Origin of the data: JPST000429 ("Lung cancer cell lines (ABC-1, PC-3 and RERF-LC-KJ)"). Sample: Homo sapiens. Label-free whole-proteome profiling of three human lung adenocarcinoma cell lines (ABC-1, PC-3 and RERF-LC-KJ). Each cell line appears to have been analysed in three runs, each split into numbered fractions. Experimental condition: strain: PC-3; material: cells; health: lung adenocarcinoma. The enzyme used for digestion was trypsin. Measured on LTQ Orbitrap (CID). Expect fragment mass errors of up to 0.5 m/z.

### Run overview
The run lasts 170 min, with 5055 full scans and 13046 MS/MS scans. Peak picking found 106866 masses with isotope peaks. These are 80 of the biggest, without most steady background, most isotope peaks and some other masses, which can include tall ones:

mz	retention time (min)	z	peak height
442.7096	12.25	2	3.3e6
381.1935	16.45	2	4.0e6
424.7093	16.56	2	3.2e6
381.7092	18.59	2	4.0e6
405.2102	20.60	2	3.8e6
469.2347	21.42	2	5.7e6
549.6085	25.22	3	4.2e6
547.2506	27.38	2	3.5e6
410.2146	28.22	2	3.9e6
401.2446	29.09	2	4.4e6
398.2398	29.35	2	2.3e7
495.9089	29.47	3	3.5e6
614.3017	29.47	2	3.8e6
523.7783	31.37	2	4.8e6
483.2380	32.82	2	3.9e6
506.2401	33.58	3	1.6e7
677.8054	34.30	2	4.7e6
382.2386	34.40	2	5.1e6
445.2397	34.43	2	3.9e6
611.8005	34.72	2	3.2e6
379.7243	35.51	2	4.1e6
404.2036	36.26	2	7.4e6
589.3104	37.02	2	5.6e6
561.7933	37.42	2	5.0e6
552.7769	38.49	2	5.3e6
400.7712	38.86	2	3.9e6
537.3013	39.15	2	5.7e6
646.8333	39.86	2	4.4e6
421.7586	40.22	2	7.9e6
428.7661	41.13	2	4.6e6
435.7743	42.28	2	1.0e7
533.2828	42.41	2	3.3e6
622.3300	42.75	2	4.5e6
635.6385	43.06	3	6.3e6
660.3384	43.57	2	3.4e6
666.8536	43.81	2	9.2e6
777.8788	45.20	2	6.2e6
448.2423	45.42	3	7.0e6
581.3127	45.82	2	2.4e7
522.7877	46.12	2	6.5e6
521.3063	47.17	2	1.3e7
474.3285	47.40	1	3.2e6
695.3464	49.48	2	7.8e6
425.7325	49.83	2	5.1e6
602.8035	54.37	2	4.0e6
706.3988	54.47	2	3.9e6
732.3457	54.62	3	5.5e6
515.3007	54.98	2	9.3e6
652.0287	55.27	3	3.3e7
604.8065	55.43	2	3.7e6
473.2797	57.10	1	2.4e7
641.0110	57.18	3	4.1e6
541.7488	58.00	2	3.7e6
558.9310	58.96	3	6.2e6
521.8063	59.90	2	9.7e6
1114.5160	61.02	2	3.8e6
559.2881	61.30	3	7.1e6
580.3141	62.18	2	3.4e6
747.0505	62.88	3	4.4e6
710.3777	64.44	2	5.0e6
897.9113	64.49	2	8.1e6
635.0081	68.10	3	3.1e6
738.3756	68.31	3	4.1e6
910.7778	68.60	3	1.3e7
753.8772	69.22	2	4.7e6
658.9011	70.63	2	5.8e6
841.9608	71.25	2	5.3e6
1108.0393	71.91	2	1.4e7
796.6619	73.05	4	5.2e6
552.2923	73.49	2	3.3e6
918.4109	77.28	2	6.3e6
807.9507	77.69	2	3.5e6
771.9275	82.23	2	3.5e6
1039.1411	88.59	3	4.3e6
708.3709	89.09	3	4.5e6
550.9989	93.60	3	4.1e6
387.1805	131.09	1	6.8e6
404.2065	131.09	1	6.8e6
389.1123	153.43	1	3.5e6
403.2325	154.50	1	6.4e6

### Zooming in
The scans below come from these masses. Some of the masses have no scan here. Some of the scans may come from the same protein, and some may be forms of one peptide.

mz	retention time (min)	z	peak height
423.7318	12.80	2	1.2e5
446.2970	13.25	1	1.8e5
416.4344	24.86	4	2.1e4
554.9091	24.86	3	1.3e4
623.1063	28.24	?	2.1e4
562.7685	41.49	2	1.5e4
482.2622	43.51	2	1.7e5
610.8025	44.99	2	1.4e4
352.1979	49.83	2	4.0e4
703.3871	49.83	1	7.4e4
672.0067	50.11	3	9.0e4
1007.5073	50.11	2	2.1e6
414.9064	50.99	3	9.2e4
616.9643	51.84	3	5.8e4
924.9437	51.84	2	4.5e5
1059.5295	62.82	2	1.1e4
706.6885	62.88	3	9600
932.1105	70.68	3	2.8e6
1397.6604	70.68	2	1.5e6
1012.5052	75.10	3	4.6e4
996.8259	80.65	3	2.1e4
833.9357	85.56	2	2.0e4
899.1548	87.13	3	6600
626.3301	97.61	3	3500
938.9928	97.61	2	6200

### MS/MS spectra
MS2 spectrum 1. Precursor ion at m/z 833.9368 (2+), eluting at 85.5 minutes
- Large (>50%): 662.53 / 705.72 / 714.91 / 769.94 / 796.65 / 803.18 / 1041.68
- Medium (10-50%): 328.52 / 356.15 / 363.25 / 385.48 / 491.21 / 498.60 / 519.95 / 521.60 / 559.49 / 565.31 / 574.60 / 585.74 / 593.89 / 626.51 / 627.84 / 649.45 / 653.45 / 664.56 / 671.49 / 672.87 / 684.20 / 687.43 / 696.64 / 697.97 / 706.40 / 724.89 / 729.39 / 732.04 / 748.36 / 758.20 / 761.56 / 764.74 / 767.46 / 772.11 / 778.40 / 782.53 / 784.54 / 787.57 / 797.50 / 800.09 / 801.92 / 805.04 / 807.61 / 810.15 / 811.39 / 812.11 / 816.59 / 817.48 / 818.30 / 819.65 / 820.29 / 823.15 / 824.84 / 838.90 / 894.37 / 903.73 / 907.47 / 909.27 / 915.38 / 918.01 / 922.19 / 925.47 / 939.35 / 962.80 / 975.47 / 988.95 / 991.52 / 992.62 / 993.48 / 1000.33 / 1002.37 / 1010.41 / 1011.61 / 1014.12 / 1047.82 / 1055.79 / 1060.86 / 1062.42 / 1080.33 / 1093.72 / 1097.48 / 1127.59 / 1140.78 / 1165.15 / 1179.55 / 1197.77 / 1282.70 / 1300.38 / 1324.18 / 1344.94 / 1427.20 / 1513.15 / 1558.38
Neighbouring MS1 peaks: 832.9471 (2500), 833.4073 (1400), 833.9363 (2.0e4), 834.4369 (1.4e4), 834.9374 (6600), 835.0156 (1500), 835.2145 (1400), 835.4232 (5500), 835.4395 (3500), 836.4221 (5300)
Best hit: C[+71.0371]PLLKPWALTFSYG
How sure: fairly confident, 85%
Ion assignments: 626.51 b_5; 687.43 y_6; 706.40 b_6-NH3; 714.91 b_12²⁺; 758.20 y_7; 796.65 b_13²⁺; 824.84 p-H2O²⁺; 1041.68 y_9; 1093.72 b_9; 1282.70 y_11

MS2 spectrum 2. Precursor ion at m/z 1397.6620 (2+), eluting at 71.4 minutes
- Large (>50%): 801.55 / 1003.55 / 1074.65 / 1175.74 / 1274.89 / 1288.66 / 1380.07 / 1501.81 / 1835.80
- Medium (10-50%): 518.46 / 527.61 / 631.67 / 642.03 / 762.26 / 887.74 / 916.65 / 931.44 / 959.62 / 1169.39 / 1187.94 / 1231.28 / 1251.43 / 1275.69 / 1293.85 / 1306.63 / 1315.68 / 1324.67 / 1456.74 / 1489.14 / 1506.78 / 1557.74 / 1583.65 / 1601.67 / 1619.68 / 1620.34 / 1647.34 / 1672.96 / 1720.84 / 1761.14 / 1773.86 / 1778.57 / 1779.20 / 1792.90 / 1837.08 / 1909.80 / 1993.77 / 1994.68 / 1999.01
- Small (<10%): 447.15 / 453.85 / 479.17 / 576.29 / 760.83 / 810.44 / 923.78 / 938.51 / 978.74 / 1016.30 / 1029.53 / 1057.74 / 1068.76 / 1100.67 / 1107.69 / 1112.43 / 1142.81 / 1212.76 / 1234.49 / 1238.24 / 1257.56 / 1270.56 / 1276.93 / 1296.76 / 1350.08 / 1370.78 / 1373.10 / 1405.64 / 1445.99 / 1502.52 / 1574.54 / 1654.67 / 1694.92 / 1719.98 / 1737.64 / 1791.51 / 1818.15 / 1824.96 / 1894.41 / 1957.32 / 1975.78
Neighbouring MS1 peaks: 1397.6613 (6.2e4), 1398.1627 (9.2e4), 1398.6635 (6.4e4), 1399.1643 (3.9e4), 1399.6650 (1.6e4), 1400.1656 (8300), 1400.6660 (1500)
Best hit: TGPLGC[+71.0371]SNYDNLDSVSSVLVQSPENK
How sure: fairly confident, 85%
Ion assignments: 1100.67 y_10; 1288.66 b_12-H2O; 1306.63 b_12; 1601.67 y_15; 1694.92 b_16; 1993.77 y_18 or b_19

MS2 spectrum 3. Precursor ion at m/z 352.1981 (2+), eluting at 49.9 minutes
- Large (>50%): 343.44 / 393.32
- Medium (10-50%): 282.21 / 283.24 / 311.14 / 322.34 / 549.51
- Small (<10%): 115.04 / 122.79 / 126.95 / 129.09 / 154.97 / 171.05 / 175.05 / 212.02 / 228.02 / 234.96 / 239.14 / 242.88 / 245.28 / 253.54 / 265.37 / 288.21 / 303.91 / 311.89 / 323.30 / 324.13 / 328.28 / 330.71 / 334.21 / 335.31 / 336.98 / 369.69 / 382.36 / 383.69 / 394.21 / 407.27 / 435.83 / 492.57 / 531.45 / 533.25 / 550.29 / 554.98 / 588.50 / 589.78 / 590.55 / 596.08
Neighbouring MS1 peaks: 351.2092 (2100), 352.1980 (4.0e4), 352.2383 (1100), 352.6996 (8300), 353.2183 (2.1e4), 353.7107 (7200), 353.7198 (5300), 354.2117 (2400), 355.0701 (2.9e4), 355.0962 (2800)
Best hit: GPGVAFR
How sure: confident, 99%
Ion assignments: 154.97 b_2; 212.02 b_3; 283.24 a_4; 311.14 b_4; 322.34 y_2; 343.44 p-H2O²⁺; 382.36 b_5; 393.32 y_3; 394.21 y_3 isotope; 492.57 y_4; 531.45 y_5-H2O; 549.51 y_5

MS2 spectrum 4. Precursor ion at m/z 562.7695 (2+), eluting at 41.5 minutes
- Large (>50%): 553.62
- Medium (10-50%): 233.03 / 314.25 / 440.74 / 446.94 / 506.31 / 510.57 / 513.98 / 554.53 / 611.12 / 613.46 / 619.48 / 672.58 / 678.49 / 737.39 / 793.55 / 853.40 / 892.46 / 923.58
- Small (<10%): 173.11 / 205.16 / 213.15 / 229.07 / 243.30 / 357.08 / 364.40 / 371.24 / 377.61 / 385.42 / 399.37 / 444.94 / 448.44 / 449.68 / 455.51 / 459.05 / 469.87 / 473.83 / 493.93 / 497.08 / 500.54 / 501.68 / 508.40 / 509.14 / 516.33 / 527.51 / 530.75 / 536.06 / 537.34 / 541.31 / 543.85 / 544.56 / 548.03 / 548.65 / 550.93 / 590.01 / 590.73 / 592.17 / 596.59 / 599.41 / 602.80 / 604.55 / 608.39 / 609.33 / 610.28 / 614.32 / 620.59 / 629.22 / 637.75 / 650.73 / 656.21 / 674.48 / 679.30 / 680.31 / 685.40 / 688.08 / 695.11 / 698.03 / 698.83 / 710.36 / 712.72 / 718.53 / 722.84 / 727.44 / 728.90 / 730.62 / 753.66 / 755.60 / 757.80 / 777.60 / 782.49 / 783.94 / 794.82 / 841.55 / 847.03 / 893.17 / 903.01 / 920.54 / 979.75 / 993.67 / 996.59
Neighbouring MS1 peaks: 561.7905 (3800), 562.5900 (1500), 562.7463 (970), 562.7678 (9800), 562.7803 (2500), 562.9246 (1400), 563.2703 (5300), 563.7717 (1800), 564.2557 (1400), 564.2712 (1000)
Best hit: MTVC[+71.0371]LETEK
How sure: fairly confident, 90%
Ion assignments: 205.16 a_2; 233.03 b_2; 314.25 b_3-H2O; 446.94 y_7²⁺; 506.31 y_4 or b_4; 553.62 p-H2O²⁺; 619.48 y_5 or b_5; 793.55 y_6; 892.46 y_7; 993.67 y_8

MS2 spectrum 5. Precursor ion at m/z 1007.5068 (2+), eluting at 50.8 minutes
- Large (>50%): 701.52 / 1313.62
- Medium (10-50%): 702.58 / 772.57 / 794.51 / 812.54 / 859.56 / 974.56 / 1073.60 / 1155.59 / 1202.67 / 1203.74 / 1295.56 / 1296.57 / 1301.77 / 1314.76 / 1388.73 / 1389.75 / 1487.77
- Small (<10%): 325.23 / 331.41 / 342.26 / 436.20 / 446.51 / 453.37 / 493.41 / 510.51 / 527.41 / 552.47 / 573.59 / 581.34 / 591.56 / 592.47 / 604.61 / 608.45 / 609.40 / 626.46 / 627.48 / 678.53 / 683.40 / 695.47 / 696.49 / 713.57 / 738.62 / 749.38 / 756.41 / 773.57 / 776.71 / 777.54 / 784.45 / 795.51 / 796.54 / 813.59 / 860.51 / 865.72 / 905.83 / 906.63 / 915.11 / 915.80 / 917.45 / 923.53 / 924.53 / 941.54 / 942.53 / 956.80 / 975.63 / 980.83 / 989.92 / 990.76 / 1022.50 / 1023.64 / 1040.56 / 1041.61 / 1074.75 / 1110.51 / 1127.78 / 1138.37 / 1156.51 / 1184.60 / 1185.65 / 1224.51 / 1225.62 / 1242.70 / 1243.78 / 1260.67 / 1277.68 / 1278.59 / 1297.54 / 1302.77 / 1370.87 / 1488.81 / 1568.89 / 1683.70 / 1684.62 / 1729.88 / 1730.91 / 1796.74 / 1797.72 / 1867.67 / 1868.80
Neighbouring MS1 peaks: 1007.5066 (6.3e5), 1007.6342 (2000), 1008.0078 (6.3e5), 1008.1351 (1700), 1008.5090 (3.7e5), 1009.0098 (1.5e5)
Best hit: GQVGGQVSVEVDSAPGTDLAK
How sure: confident, 99%
Ion assignments: 325.23 b_4-NH3; 342.26 b_4; 608.45 b_7-H2O; 609.40 b_7-NH3; 626.46 b_7; 627.48 b_7 isotope; 683.40 y_7-H2O; 695.47 b_8-H2O; 696.49 b_8-NH3; 701.52 y_7; 702.58 y_7 isotope; 713.57 b_8; 772.57 y_8; 773.57 y_8 isotope; 784.45 a_9; 794.51 b_9-H2O; 812.54 b_9; 813.59 b_9 isotope; 859.56 y_9; 860.51 y_9 isotope; 865.72 y_18²⁺; 915.11 y_19²⁺; 923.53 b_10-H2O; 941.54 b_10; 942.53 b_10 isotope; 974.56 y_10; 975.63 y_10 isotope; 1022.50 b_11-H2O; 1040.56 b_11; 1041.61 b_11 isotope; 1073.60 y_11; 1074.75 y_11 isotope; 1155.59 b_12; 1156.51 b_12 isotope; 1184.60 y_12-H2O; 1202.67 y_12; 1203.74 y_12 isotope; 1242.70 b_13; 1243.78 b_13 isotope; 1295.56 b_14-H2O; 1296.57 b_14-H2O isotope; 1301.77 y_13; 1302.77 y_13 isotope; 1313.62 b_14; 1314.76 b_14 isotope; 1388.73 y_14; 1389.75 y_14 isotope; 1487.77 y_15; 1488.81 y_15 isotope; 1729.88 y_18; 1730.91 y_18 isotope

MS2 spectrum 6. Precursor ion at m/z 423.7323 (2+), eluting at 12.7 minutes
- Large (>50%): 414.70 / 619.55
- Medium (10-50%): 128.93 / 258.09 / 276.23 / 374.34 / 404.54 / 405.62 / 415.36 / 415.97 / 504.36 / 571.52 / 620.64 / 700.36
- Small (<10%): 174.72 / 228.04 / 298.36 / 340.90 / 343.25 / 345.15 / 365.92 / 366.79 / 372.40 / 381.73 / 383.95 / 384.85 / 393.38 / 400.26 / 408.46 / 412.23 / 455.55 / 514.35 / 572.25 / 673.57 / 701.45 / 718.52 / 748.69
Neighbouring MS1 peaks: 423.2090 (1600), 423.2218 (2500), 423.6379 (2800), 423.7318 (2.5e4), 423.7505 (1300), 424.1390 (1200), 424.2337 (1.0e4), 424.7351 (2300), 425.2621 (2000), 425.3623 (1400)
Best hit: VKDVEEK
How sure: confident, 98%
Ion assignments: 228.04 b_2; 258.09 y_2-H2O; 276.23 y_2; 343.25 b_3; 374.34 y_6²⁺; 414.70 p-H2O²⁺; 504.36 y_4; 571.52 b_5; 619.55 y_5; 620.64 y_5 isotope; 700.36 b_6; 701.45 b_6 isotope

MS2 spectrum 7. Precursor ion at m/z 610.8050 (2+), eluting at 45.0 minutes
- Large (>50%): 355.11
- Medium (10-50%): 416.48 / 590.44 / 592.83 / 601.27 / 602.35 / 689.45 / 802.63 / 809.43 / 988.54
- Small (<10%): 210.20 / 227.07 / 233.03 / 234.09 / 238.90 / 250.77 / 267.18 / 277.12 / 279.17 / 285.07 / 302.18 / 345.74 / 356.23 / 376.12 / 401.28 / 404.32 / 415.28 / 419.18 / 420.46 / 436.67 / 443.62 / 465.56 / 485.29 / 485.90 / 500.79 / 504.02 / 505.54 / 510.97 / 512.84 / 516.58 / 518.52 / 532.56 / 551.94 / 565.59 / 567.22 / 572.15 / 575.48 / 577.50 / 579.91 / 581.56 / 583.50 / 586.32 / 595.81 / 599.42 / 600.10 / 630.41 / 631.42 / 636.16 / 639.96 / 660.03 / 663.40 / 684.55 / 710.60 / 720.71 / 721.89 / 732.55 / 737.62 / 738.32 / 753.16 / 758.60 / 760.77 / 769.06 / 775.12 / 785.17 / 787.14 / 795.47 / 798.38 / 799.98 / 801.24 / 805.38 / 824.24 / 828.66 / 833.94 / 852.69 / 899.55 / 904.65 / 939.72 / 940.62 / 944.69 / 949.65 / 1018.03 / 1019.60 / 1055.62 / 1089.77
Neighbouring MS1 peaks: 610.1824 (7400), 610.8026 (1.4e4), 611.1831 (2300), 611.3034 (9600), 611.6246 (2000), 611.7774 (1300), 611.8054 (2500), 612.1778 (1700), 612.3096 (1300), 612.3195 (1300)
Best hit: MTSVLVC[+71.0371]PDGK
How sure: tentative, 55%
Ion assignments: 416.48 y_4; 532.56 b_5; 590.44 y_5; 631.42 b_6; 689.45 y_6; 802.63 y_7; 988.54 y_9; 1089.77 y_10

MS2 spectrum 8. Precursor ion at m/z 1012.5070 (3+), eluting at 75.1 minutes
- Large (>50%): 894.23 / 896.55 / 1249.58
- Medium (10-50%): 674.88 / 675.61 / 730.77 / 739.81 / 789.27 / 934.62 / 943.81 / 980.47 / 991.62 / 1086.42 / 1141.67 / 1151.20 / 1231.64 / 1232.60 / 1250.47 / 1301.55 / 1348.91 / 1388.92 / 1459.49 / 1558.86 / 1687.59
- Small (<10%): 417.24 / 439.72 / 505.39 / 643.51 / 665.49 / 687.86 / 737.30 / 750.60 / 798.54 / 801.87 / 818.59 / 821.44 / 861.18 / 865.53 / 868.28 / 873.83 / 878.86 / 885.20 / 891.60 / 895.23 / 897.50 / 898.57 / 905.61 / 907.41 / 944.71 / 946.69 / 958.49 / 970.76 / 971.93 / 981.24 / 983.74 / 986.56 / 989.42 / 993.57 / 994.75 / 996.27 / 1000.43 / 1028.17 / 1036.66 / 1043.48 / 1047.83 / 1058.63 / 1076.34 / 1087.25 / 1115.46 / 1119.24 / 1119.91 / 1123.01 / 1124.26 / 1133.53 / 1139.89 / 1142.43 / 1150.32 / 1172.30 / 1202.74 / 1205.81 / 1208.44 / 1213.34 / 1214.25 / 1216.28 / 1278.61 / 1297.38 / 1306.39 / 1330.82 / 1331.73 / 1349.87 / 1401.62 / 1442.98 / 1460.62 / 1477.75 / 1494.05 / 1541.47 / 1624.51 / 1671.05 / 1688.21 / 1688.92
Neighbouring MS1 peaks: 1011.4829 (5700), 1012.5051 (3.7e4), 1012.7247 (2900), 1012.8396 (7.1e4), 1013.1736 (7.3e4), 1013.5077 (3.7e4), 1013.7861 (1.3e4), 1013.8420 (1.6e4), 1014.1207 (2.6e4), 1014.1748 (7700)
Best hit: YASIC[+71.0371]QQN[+0.9840]GIVPIVEPEILPDGDHDLK
How sure: fairly confident, 85%
Ion assignments: 417.24 b_4-H2O; 674.88 y_12²⁺; 730.77 b_13²⁺ or y_13-H2O²⁺; 737.30 b_6; 739.81 y_13²⁺; 789.27 y_14²⁺; 865.53 b_7; 894.23 y_16²⁺; 896.55 y_8; 897.50 y_8 isotope; 934.62 y_17-H2O²⁺ or y_25³⁺; 943.81 y_17²⁺; 980.47 b_8; 1086.42 y_20²⁺; 1133.53 b_10-NH3; 1150.32 y_21²⁺; 1231.64 b_11-H2O; 1232.60 b_11-H2O isotope; 1249.58 b_11; 1250.47 b_11 isotope; 1301.55 y_23²⁺; 1348.91 y_12 or y_24-H2O²⁺; 1388.92 b_25²⁺; 1477.75 y_13; 1558.86 b_14

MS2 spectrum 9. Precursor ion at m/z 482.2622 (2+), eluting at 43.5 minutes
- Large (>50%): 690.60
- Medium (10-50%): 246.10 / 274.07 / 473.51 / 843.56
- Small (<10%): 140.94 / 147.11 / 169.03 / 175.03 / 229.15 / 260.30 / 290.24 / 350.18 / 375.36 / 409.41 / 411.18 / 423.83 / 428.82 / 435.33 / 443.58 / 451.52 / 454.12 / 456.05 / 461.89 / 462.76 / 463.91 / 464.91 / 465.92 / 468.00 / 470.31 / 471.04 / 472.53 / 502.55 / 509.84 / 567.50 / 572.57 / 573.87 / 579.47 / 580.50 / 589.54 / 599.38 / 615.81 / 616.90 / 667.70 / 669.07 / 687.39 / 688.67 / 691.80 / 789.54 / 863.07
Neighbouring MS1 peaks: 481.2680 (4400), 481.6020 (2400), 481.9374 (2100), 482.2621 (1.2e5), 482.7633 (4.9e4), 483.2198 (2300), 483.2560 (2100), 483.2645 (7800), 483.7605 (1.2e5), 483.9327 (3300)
Best hit: C[+71.0371]VTSELLK
How sure: fairly confident, 90%
Ion assignments: 246.10 a_2; 260.30 y_2; 274.07 b_2; 375.36 b_3; 473.51 p-H2O²⁺; 589.54 y_5; 690.60 y_6

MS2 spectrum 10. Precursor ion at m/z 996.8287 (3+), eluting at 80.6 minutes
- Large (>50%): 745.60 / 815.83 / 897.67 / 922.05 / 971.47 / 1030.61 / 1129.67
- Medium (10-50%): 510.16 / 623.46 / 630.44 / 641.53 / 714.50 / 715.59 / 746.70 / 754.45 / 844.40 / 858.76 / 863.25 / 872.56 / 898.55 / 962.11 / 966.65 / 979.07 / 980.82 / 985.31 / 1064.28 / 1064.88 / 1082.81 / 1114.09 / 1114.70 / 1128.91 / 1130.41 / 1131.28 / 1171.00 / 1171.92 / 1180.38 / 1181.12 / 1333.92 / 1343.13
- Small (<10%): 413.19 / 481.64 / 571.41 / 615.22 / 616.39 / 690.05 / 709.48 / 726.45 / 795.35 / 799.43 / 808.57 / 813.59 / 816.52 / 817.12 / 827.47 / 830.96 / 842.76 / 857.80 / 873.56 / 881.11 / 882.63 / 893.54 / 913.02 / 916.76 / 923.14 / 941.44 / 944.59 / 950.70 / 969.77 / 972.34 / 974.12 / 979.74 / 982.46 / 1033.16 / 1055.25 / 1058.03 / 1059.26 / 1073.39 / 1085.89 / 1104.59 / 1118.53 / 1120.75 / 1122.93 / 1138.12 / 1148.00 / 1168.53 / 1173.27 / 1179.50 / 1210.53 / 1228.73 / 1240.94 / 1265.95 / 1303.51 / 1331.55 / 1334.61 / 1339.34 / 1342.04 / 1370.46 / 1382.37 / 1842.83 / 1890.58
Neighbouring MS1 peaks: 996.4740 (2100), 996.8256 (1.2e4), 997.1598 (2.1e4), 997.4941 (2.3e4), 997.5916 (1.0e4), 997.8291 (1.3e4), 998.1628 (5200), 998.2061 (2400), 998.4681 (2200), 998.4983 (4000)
Best hit: QPC[+71.0371]PSQYSAIKEEDLVVWVDPLDGTK
How sure: fairly confident, 90%
Ion assignments: 630.44 y_6; 745.60 y_7; 746.70 y_7 isotope; 827.47 y_8-NH3; 844.40 y_8; 857.80 y_15²⁺ or y_23-H2O³⁺; 881.11 b_15²⁺; 913.02 y_16-H2O²⁺; 1030.61 y_9; 1064.28 b_18-H2O²⁺; 1073.39 b_18²⁺; 1129.67 y_10; 1180.38 b_20²⁺; 1333.92 b_23-H2O²⁺; 1343.13 b_23²⁺; 1382.37 y_24²⁺

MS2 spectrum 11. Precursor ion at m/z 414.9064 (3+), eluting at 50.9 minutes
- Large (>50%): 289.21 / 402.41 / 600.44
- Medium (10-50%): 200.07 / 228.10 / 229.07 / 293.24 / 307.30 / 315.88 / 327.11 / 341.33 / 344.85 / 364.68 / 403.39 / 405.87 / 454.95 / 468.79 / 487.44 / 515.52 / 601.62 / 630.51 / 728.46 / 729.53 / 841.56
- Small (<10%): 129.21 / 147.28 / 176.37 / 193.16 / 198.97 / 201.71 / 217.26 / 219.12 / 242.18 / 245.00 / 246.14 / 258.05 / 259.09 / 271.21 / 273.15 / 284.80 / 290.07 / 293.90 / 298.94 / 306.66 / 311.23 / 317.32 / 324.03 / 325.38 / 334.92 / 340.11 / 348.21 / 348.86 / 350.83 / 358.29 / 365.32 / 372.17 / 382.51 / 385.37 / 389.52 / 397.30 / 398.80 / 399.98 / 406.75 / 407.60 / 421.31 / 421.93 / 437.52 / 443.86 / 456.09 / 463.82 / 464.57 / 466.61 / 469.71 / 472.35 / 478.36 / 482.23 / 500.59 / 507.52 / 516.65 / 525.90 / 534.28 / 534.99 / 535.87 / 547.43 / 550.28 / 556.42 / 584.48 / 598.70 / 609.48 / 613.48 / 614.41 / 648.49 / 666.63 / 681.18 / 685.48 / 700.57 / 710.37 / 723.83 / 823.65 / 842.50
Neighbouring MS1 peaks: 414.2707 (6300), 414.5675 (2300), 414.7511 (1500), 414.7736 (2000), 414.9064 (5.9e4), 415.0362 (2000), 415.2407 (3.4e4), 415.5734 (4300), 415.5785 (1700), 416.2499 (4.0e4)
Best hit: LSKANVDISAPK
How sure: fairly confident, 95%
Ion assignments: 129.21 y_1-H2O; 315.88 y_6²⁺; 364.68 b_7²⁺; 385.37 y_4-NH3; 402.41 y_4; 403.39 y_4 isotope; 515.52 y_5; 516.65 y_5 isotope; 613.48 b_6; 614.41 b_6 isotope; 630.51 y_6; 728.46 b_7; 841.56 b_8; 842.50 b_8 isotope

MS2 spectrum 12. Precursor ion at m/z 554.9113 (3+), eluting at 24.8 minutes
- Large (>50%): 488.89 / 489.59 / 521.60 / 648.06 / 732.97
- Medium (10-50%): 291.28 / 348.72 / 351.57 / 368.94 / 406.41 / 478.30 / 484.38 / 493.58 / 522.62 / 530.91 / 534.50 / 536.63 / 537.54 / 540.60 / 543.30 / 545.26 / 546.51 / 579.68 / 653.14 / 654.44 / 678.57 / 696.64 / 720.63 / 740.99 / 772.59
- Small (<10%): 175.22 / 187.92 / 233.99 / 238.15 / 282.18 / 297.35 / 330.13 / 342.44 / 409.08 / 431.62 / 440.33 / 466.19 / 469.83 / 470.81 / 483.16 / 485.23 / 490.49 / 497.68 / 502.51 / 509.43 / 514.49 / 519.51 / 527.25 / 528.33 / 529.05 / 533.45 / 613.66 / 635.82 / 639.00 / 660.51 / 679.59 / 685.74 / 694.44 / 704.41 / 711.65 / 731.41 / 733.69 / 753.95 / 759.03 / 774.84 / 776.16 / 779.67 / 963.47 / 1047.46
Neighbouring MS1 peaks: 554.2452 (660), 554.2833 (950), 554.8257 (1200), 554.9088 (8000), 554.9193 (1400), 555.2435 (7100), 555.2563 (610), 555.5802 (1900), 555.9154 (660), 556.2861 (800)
Best hit: TPGLHGDC[+71.0371]DDDKYR
How sure: fairly confident, 90%
Ion assignments: 175.22 y_1; 233.99 y_3²⁺; 291.28 y_4²⁺; 406.41 y_6²⁺; 484.38 b_9²⁺ or y_7-H2O²⁺; 493.58 y_7²⁺; 521.60 y_13³⁺; 579.68 y_9²⁺; 648.06 y_10²⁺; 654.44 b_12-H2O²⁺; 660.51 b_7-H2O; 678.57 b_7; 679.59 b_7 isotope; 696.64 y_5; 704.41 y_11²⁺; 732.97 y_12²⁺; 772.59 y_13-H2O²⁺

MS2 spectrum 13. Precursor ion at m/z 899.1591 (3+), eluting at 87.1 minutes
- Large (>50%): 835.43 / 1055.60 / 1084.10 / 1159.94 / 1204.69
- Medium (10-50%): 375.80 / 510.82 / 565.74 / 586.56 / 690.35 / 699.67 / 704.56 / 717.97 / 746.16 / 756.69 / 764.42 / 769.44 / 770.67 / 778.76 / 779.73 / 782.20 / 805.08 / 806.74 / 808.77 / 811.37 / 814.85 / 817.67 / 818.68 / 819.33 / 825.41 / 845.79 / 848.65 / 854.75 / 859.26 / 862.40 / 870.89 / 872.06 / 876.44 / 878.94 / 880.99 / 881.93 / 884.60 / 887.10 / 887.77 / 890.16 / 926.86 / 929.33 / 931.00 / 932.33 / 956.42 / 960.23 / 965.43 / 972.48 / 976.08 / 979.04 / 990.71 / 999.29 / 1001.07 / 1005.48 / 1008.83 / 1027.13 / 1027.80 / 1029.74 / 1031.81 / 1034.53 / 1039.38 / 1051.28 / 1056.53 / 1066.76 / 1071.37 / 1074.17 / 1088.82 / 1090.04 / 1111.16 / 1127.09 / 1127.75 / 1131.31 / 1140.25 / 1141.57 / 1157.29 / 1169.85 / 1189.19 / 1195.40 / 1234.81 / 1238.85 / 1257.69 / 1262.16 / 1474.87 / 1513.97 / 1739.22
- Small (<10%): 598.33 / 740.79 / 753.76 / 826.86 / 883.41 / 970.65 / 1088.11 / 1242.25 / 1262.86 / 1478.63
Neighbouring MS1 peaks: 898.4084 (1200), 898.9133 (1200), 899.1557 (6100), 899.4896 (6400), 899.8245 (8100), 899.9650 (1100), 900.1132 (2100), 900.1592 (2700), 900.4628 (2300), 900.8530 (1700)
Best hit: AAQLIGTC[+71.0371]SQNVAAIQEQVLGLGALR
How sure: fairly confident, 90%
Ion assignments: 586.56 y_6; 769.44 y_15²⁺; 811.37 b_8-H2O; 826.86 y_16²⁺; 876.44 b_17-H2O²⁺; 999.29 b_19²⁺; 1055.60 y_10; 1056.53 y_10 isotope; 1084.10 b_21²⁺; 1141.57 b_11-NH3; 1204.69 b_24²⁺; 1257.69 b_12

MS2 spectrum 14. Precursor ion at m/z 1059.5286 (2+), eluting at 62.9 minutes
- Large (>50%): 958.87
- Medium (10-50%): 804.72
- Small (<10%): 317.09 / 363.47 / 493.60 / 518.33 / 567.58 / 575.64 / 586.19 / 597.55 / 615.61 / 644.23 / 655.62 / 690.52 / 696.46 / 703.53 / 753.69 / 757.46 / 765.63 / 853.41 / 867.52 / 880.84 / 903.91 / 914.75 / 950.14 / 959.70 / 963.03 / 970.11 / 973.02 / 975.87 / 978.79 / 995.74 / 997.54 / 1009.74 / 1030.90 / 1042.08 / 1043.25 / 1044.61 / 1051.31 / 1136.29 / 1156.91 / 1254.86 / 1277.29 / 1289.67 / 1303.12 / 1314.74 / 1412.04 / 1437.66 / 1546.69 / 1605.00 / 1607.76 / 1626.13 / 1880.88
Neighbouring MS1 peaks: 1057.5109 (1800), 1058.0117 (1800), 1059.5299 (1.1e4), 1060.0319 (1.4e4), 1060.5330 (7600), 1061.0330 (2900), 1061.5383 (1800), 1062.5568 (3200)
Best hit: KNTELNEEQEVISNLETK
How sure: fairly confident, 85%
Ion assignments: 804.72 y_7; 903.91 y_8; 958.87 b_8; 959.70 b_8 isotope; 995.74 y_17²⁺; 1289.67 y_11; 1314.74 b_11

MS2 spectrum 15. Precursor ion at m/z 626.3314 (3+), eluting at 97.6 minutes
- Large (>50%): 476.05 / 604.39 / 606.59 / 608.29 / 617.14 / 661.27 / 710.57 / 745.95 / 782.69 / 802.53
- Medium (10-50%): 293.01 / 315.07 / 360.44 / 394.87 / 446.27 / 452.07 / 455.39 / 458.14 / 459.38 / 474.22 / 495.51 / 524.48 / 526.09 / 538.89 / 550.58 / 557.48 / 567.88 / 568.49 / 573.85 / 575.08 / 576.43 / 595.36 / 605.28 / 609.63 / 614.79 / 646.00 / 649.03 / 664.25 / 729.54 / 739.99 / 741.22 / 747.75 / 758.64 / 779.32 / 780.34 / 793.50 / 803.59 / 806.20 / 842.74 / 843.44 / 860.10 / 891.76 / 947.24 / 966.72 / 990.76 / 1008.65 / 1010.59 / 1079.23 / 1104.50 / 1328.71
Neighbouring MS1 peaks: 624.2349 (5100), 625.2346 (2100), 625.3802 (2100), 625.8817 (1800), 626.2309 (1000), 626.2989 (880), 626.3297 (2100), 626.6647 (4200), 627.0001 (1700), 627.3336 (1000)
Best hit: GTLC[+71.0371]SMGMVQQLVALVR
How sure: fairly confident, 90%
Ion assignments: 446.27 b_4; 458.14 y_4; 476.05 b_9²⁺; 557.48 y_5; 595.36 b_11-H2O²⁺; 604.39 b_11²⁺; 661.27 b_12²⁺; 664.25 b_6; 710.57 b_13²⁺; 745.95 b_14²⁺; 793.50 b_15-H2O²⁺; 802.53 b_15²⁺; 860.10 y_15²⁺

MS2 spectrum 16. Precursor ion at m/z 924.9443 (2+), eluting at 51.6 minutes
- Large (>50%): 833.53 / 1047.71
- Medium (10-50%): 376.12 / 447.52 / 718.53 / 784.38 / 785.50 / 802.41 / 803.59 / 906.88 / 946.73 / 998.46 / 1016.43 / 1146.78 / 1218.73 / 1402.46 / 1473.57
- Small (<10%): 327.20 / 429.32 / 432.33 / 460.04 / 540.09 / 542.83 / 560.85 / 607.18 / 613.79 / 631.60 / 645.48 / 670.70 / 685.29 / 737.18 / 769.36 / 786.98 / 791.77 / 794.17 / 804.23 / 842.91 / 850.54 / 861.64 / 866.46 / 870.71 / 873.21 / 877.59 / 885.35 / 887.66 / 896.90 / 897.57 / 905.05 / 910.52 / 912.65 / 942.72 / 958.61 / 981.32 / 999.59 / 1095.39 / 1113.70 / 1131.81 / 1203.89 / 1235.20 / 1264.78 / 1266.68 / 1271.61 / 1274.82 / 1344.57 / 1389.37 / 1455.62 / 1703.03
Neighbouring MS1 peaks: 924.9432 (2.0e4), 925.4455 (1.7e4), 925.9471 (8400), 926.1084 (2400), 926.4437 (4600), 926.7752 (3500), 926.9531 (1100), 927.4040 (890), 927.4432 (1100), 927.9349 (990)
Best hit: DQTDDQVTIDSALATQK
How sure: confident, 99%
Ion assignments: 327.20 b_3-H2O; 376.12 y_3; 429.32 y_4-H2O; 432.33 a_4; 447.52 y_4; 631.60 y_6; 685.29 b_6-H2O; 718.53 y_7; 784.38 b_7-H2O; 802.41 b_7; 803.59 b_7 isotope; 833.53 y_8; 885.35 b_8-H2O; 946.73 y_9; 998.46 b_9-H2O; 1016.43 b_9; 1047.71 y_10; 1113.70 b_10-H2O; 1146.78 y_11; 1218.73 b_11; 1271.61 b_12-H2O; 1274.82 y_12; 1402.46 b_13; 1455.62 b_14-H2O; 1473.57 b_14; 1703.03 b_16

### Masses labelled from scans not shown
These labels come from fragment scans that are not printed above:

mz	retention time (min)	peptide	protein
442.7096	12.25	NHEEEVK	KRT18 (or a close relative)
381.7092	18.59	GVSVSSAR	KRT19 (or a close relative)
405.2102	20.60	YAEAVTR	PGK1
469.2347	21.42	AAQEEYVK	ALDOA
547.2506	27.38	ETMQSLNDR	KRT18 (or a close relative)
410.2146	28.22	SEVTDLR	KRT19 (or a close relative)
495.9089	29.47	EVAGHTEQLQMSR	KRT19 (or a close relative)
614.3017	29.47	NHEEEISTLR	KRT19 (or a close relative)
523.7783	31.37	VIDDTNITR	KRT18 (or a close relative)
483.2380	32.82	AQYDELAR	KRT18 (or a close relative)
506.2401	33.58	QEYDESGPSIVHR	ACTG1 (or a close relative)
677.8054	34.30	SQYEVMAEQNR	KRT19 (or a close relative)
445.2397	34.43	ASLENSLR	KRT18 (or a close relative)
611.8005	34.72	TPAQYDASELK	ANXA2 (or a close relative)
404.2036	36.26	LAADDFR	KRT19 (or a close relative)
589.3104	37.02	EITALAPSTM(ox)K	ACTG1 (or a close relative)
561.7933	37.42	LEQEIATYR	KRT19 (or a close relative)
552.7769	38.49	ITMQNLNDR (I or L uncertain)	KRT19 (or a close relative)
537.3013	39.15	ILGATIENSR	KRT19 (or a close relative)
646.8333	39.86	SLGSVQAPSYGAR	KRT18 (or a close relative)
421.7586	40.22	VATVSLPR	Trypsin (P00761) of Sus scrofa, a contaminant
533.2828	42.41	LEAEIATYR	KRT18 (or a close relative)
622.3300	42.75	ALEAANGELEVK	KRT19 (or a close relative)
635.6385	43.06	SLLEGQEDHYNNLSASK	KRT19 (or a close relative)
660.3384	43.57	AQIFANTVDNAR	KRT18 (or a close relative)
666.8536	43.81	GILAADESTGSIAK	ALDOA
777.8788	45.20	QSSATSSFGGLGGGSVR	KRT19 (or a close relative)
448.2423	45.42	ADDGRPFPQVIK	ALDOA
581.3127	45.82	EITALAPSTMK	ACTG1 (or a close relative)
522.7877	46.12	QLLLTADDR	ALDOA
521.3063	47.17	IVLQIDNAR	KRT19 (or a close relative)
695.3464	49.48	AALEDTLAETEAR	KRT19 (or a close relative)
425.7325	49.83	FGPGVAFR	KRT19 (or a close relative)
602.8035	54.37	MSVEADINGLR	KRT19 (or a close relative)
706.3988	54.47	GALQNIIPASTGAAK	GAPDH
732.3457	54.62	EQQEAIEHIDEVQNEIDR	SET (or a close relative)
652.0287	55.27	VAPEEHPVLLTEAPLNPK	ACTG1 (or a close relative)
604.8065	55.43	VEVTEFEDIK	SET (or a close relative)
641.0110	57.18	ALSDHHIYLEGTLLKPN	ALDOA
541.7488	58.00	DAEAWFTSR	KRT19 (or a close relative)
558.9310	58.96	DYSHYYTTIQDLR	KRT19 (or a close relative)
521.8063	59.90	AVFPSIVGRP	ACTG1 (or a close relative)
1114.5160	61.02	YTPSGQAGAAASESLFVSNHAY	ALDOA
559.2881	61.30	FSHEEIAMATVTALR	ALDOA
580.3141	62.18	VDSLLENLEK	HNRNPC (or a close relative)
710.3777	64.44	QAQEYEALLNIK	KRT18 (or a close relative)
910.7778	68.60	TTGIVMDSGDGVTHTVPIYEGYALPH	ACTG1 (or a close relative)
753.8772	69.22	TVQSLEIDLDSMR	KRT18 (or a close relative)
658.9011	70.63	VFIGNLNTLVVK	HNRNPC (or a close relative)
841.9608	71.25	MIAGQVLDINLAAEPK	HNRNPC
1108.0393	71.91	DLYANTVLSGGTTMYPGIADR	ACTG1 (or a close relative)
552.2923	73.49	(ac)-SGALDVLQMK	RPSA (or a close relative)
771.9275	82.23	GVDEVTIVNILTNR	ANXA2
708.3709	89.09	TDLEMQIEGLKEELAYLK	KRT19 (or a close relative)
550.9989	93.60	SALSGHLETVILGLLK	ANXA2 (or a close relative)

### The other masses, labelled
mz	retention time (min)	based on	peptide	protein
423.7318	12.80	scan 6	VKDVEEK	PCYT1A
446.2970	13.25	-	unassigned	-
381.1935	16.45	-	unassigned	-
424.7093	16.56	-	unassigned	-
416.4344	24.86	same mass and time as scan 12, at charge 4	TPGLHGDC[+71.0371]DDDKYR	ZFPL1
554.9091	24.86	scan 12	TPGLHGDC[+71.0371]DDDKYR	ZFPL1
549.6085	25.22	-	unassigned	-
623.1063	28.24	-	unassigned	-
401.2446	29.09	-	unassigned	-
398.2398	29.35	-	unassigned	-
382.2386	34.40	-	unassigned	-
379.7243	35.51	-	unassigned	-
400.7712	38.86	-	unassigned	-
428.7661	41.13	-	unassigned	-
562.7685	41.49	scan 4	MTVC[+71.0371]LETEK	BLVRA
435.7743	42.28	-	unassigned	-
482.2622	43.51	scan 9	C[+71.0371]VTSELLK	EIF3G
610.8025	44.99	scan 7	MTSVLVC[+71.0371]PDGK (uncertain)	IDH2 (or a close relative), if the peptide is right
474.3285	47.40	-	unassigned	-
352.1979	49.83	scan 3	GPGVAFR	KRT19 (or a close relative)
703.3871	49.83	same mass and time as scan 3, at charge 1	GPGVAFR	KRT19 (or a close relative)
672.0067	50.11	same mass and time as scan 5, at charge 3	GQVGGQVSVEVDSAPGTDLAK	KRT19 (or a close relative)
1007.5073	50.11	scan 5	GQVGGQVSVEVDSAPGTDLAK	KRT19 (or a close relative)
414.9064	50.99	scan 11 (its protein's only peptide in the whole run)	LSKANVDISAPK	AHNAK (rests on one peptide)
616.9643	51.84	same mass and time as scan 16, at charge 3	DQTDDQVTIDSALATQK	IDH2
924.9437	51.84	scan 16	DQTDDQVTIDSALATQK	IDH2
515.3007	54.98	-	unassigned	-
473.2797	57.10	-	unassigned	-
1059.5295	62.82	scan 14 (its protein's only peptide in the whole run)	KNTELNEEQEVISNLETK	POLQ (rests on one peptide)
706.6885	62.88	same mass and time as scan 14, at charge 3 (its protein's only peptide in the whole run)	KNTELNEEQEVISNLETK	POLQ (rests on one peptide)
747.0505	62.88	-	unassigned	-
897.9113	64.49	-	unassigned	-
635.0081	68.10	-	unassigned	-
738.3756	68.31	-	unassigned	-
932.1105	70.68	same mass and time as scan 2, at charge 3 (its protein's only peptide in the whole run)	TGPLGC[+71.0371]SNYDNLDSVSSVLVQSPENK	BRINP2 (or a close relative) (rests on one peptide)
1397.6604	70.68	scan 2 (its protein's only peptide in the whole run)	TGPLGC[+71.0371]SNYDNLDSVSSVLVQSPENK	BRINP2 (or a close relative) (rests on one peptide)
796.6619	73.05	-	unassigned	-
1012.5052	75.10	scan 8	YASIC[+71.0371]QQN[+0.9840]GIVPIVEPEILPDGDHDLK	ALDOA (or a close relative)
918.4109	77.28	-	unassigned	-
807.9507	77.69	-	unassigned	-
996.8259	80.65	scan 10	QPC[+71.0371]PSQYSAIKEEDLVVWVDPLDGTK	BPNT1
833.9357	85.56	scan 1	C[+71.0371]PLLKPWALTFSYG	ALDOA
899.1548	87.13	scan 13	AAQLIGTC[+71.0371]SQNVAAIQEQVLGLGALR	HSPBP1
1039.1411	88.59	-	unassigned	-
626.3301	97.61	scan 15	GTLC[+71.0371]SMGMVQQLVALVR	HSPBP1
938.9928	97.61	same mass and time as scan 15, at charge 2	GTLC[+71.0371]SMGMVQQLVALVR	HSPBP1
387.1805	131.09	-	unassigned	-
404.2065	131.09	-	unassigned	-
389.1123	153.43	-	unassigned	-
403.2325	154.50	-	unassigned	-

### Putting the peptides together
- Scans 1 and 8: 2 peptides of Fructose-bisphosphate aldolase A (ALDOA, P04075). These scans cover residues 174-200 and 290-303 of its 364 residues. 1 of the peptides could also come from a close relative.
- Scans 3 and 5: 2 peptides of Keratin, type I cytoskeletal 19 (KRT19, P08727). These scans cover residues 26-32 and 227-247 of its 400 residues.
- Scans 13 and 15: 2 peptides of Hsp70-binding protein 1 (HSPBP1, Q9NZL4). These scans cover residues 165-190 and 266-282 of its 359 residues.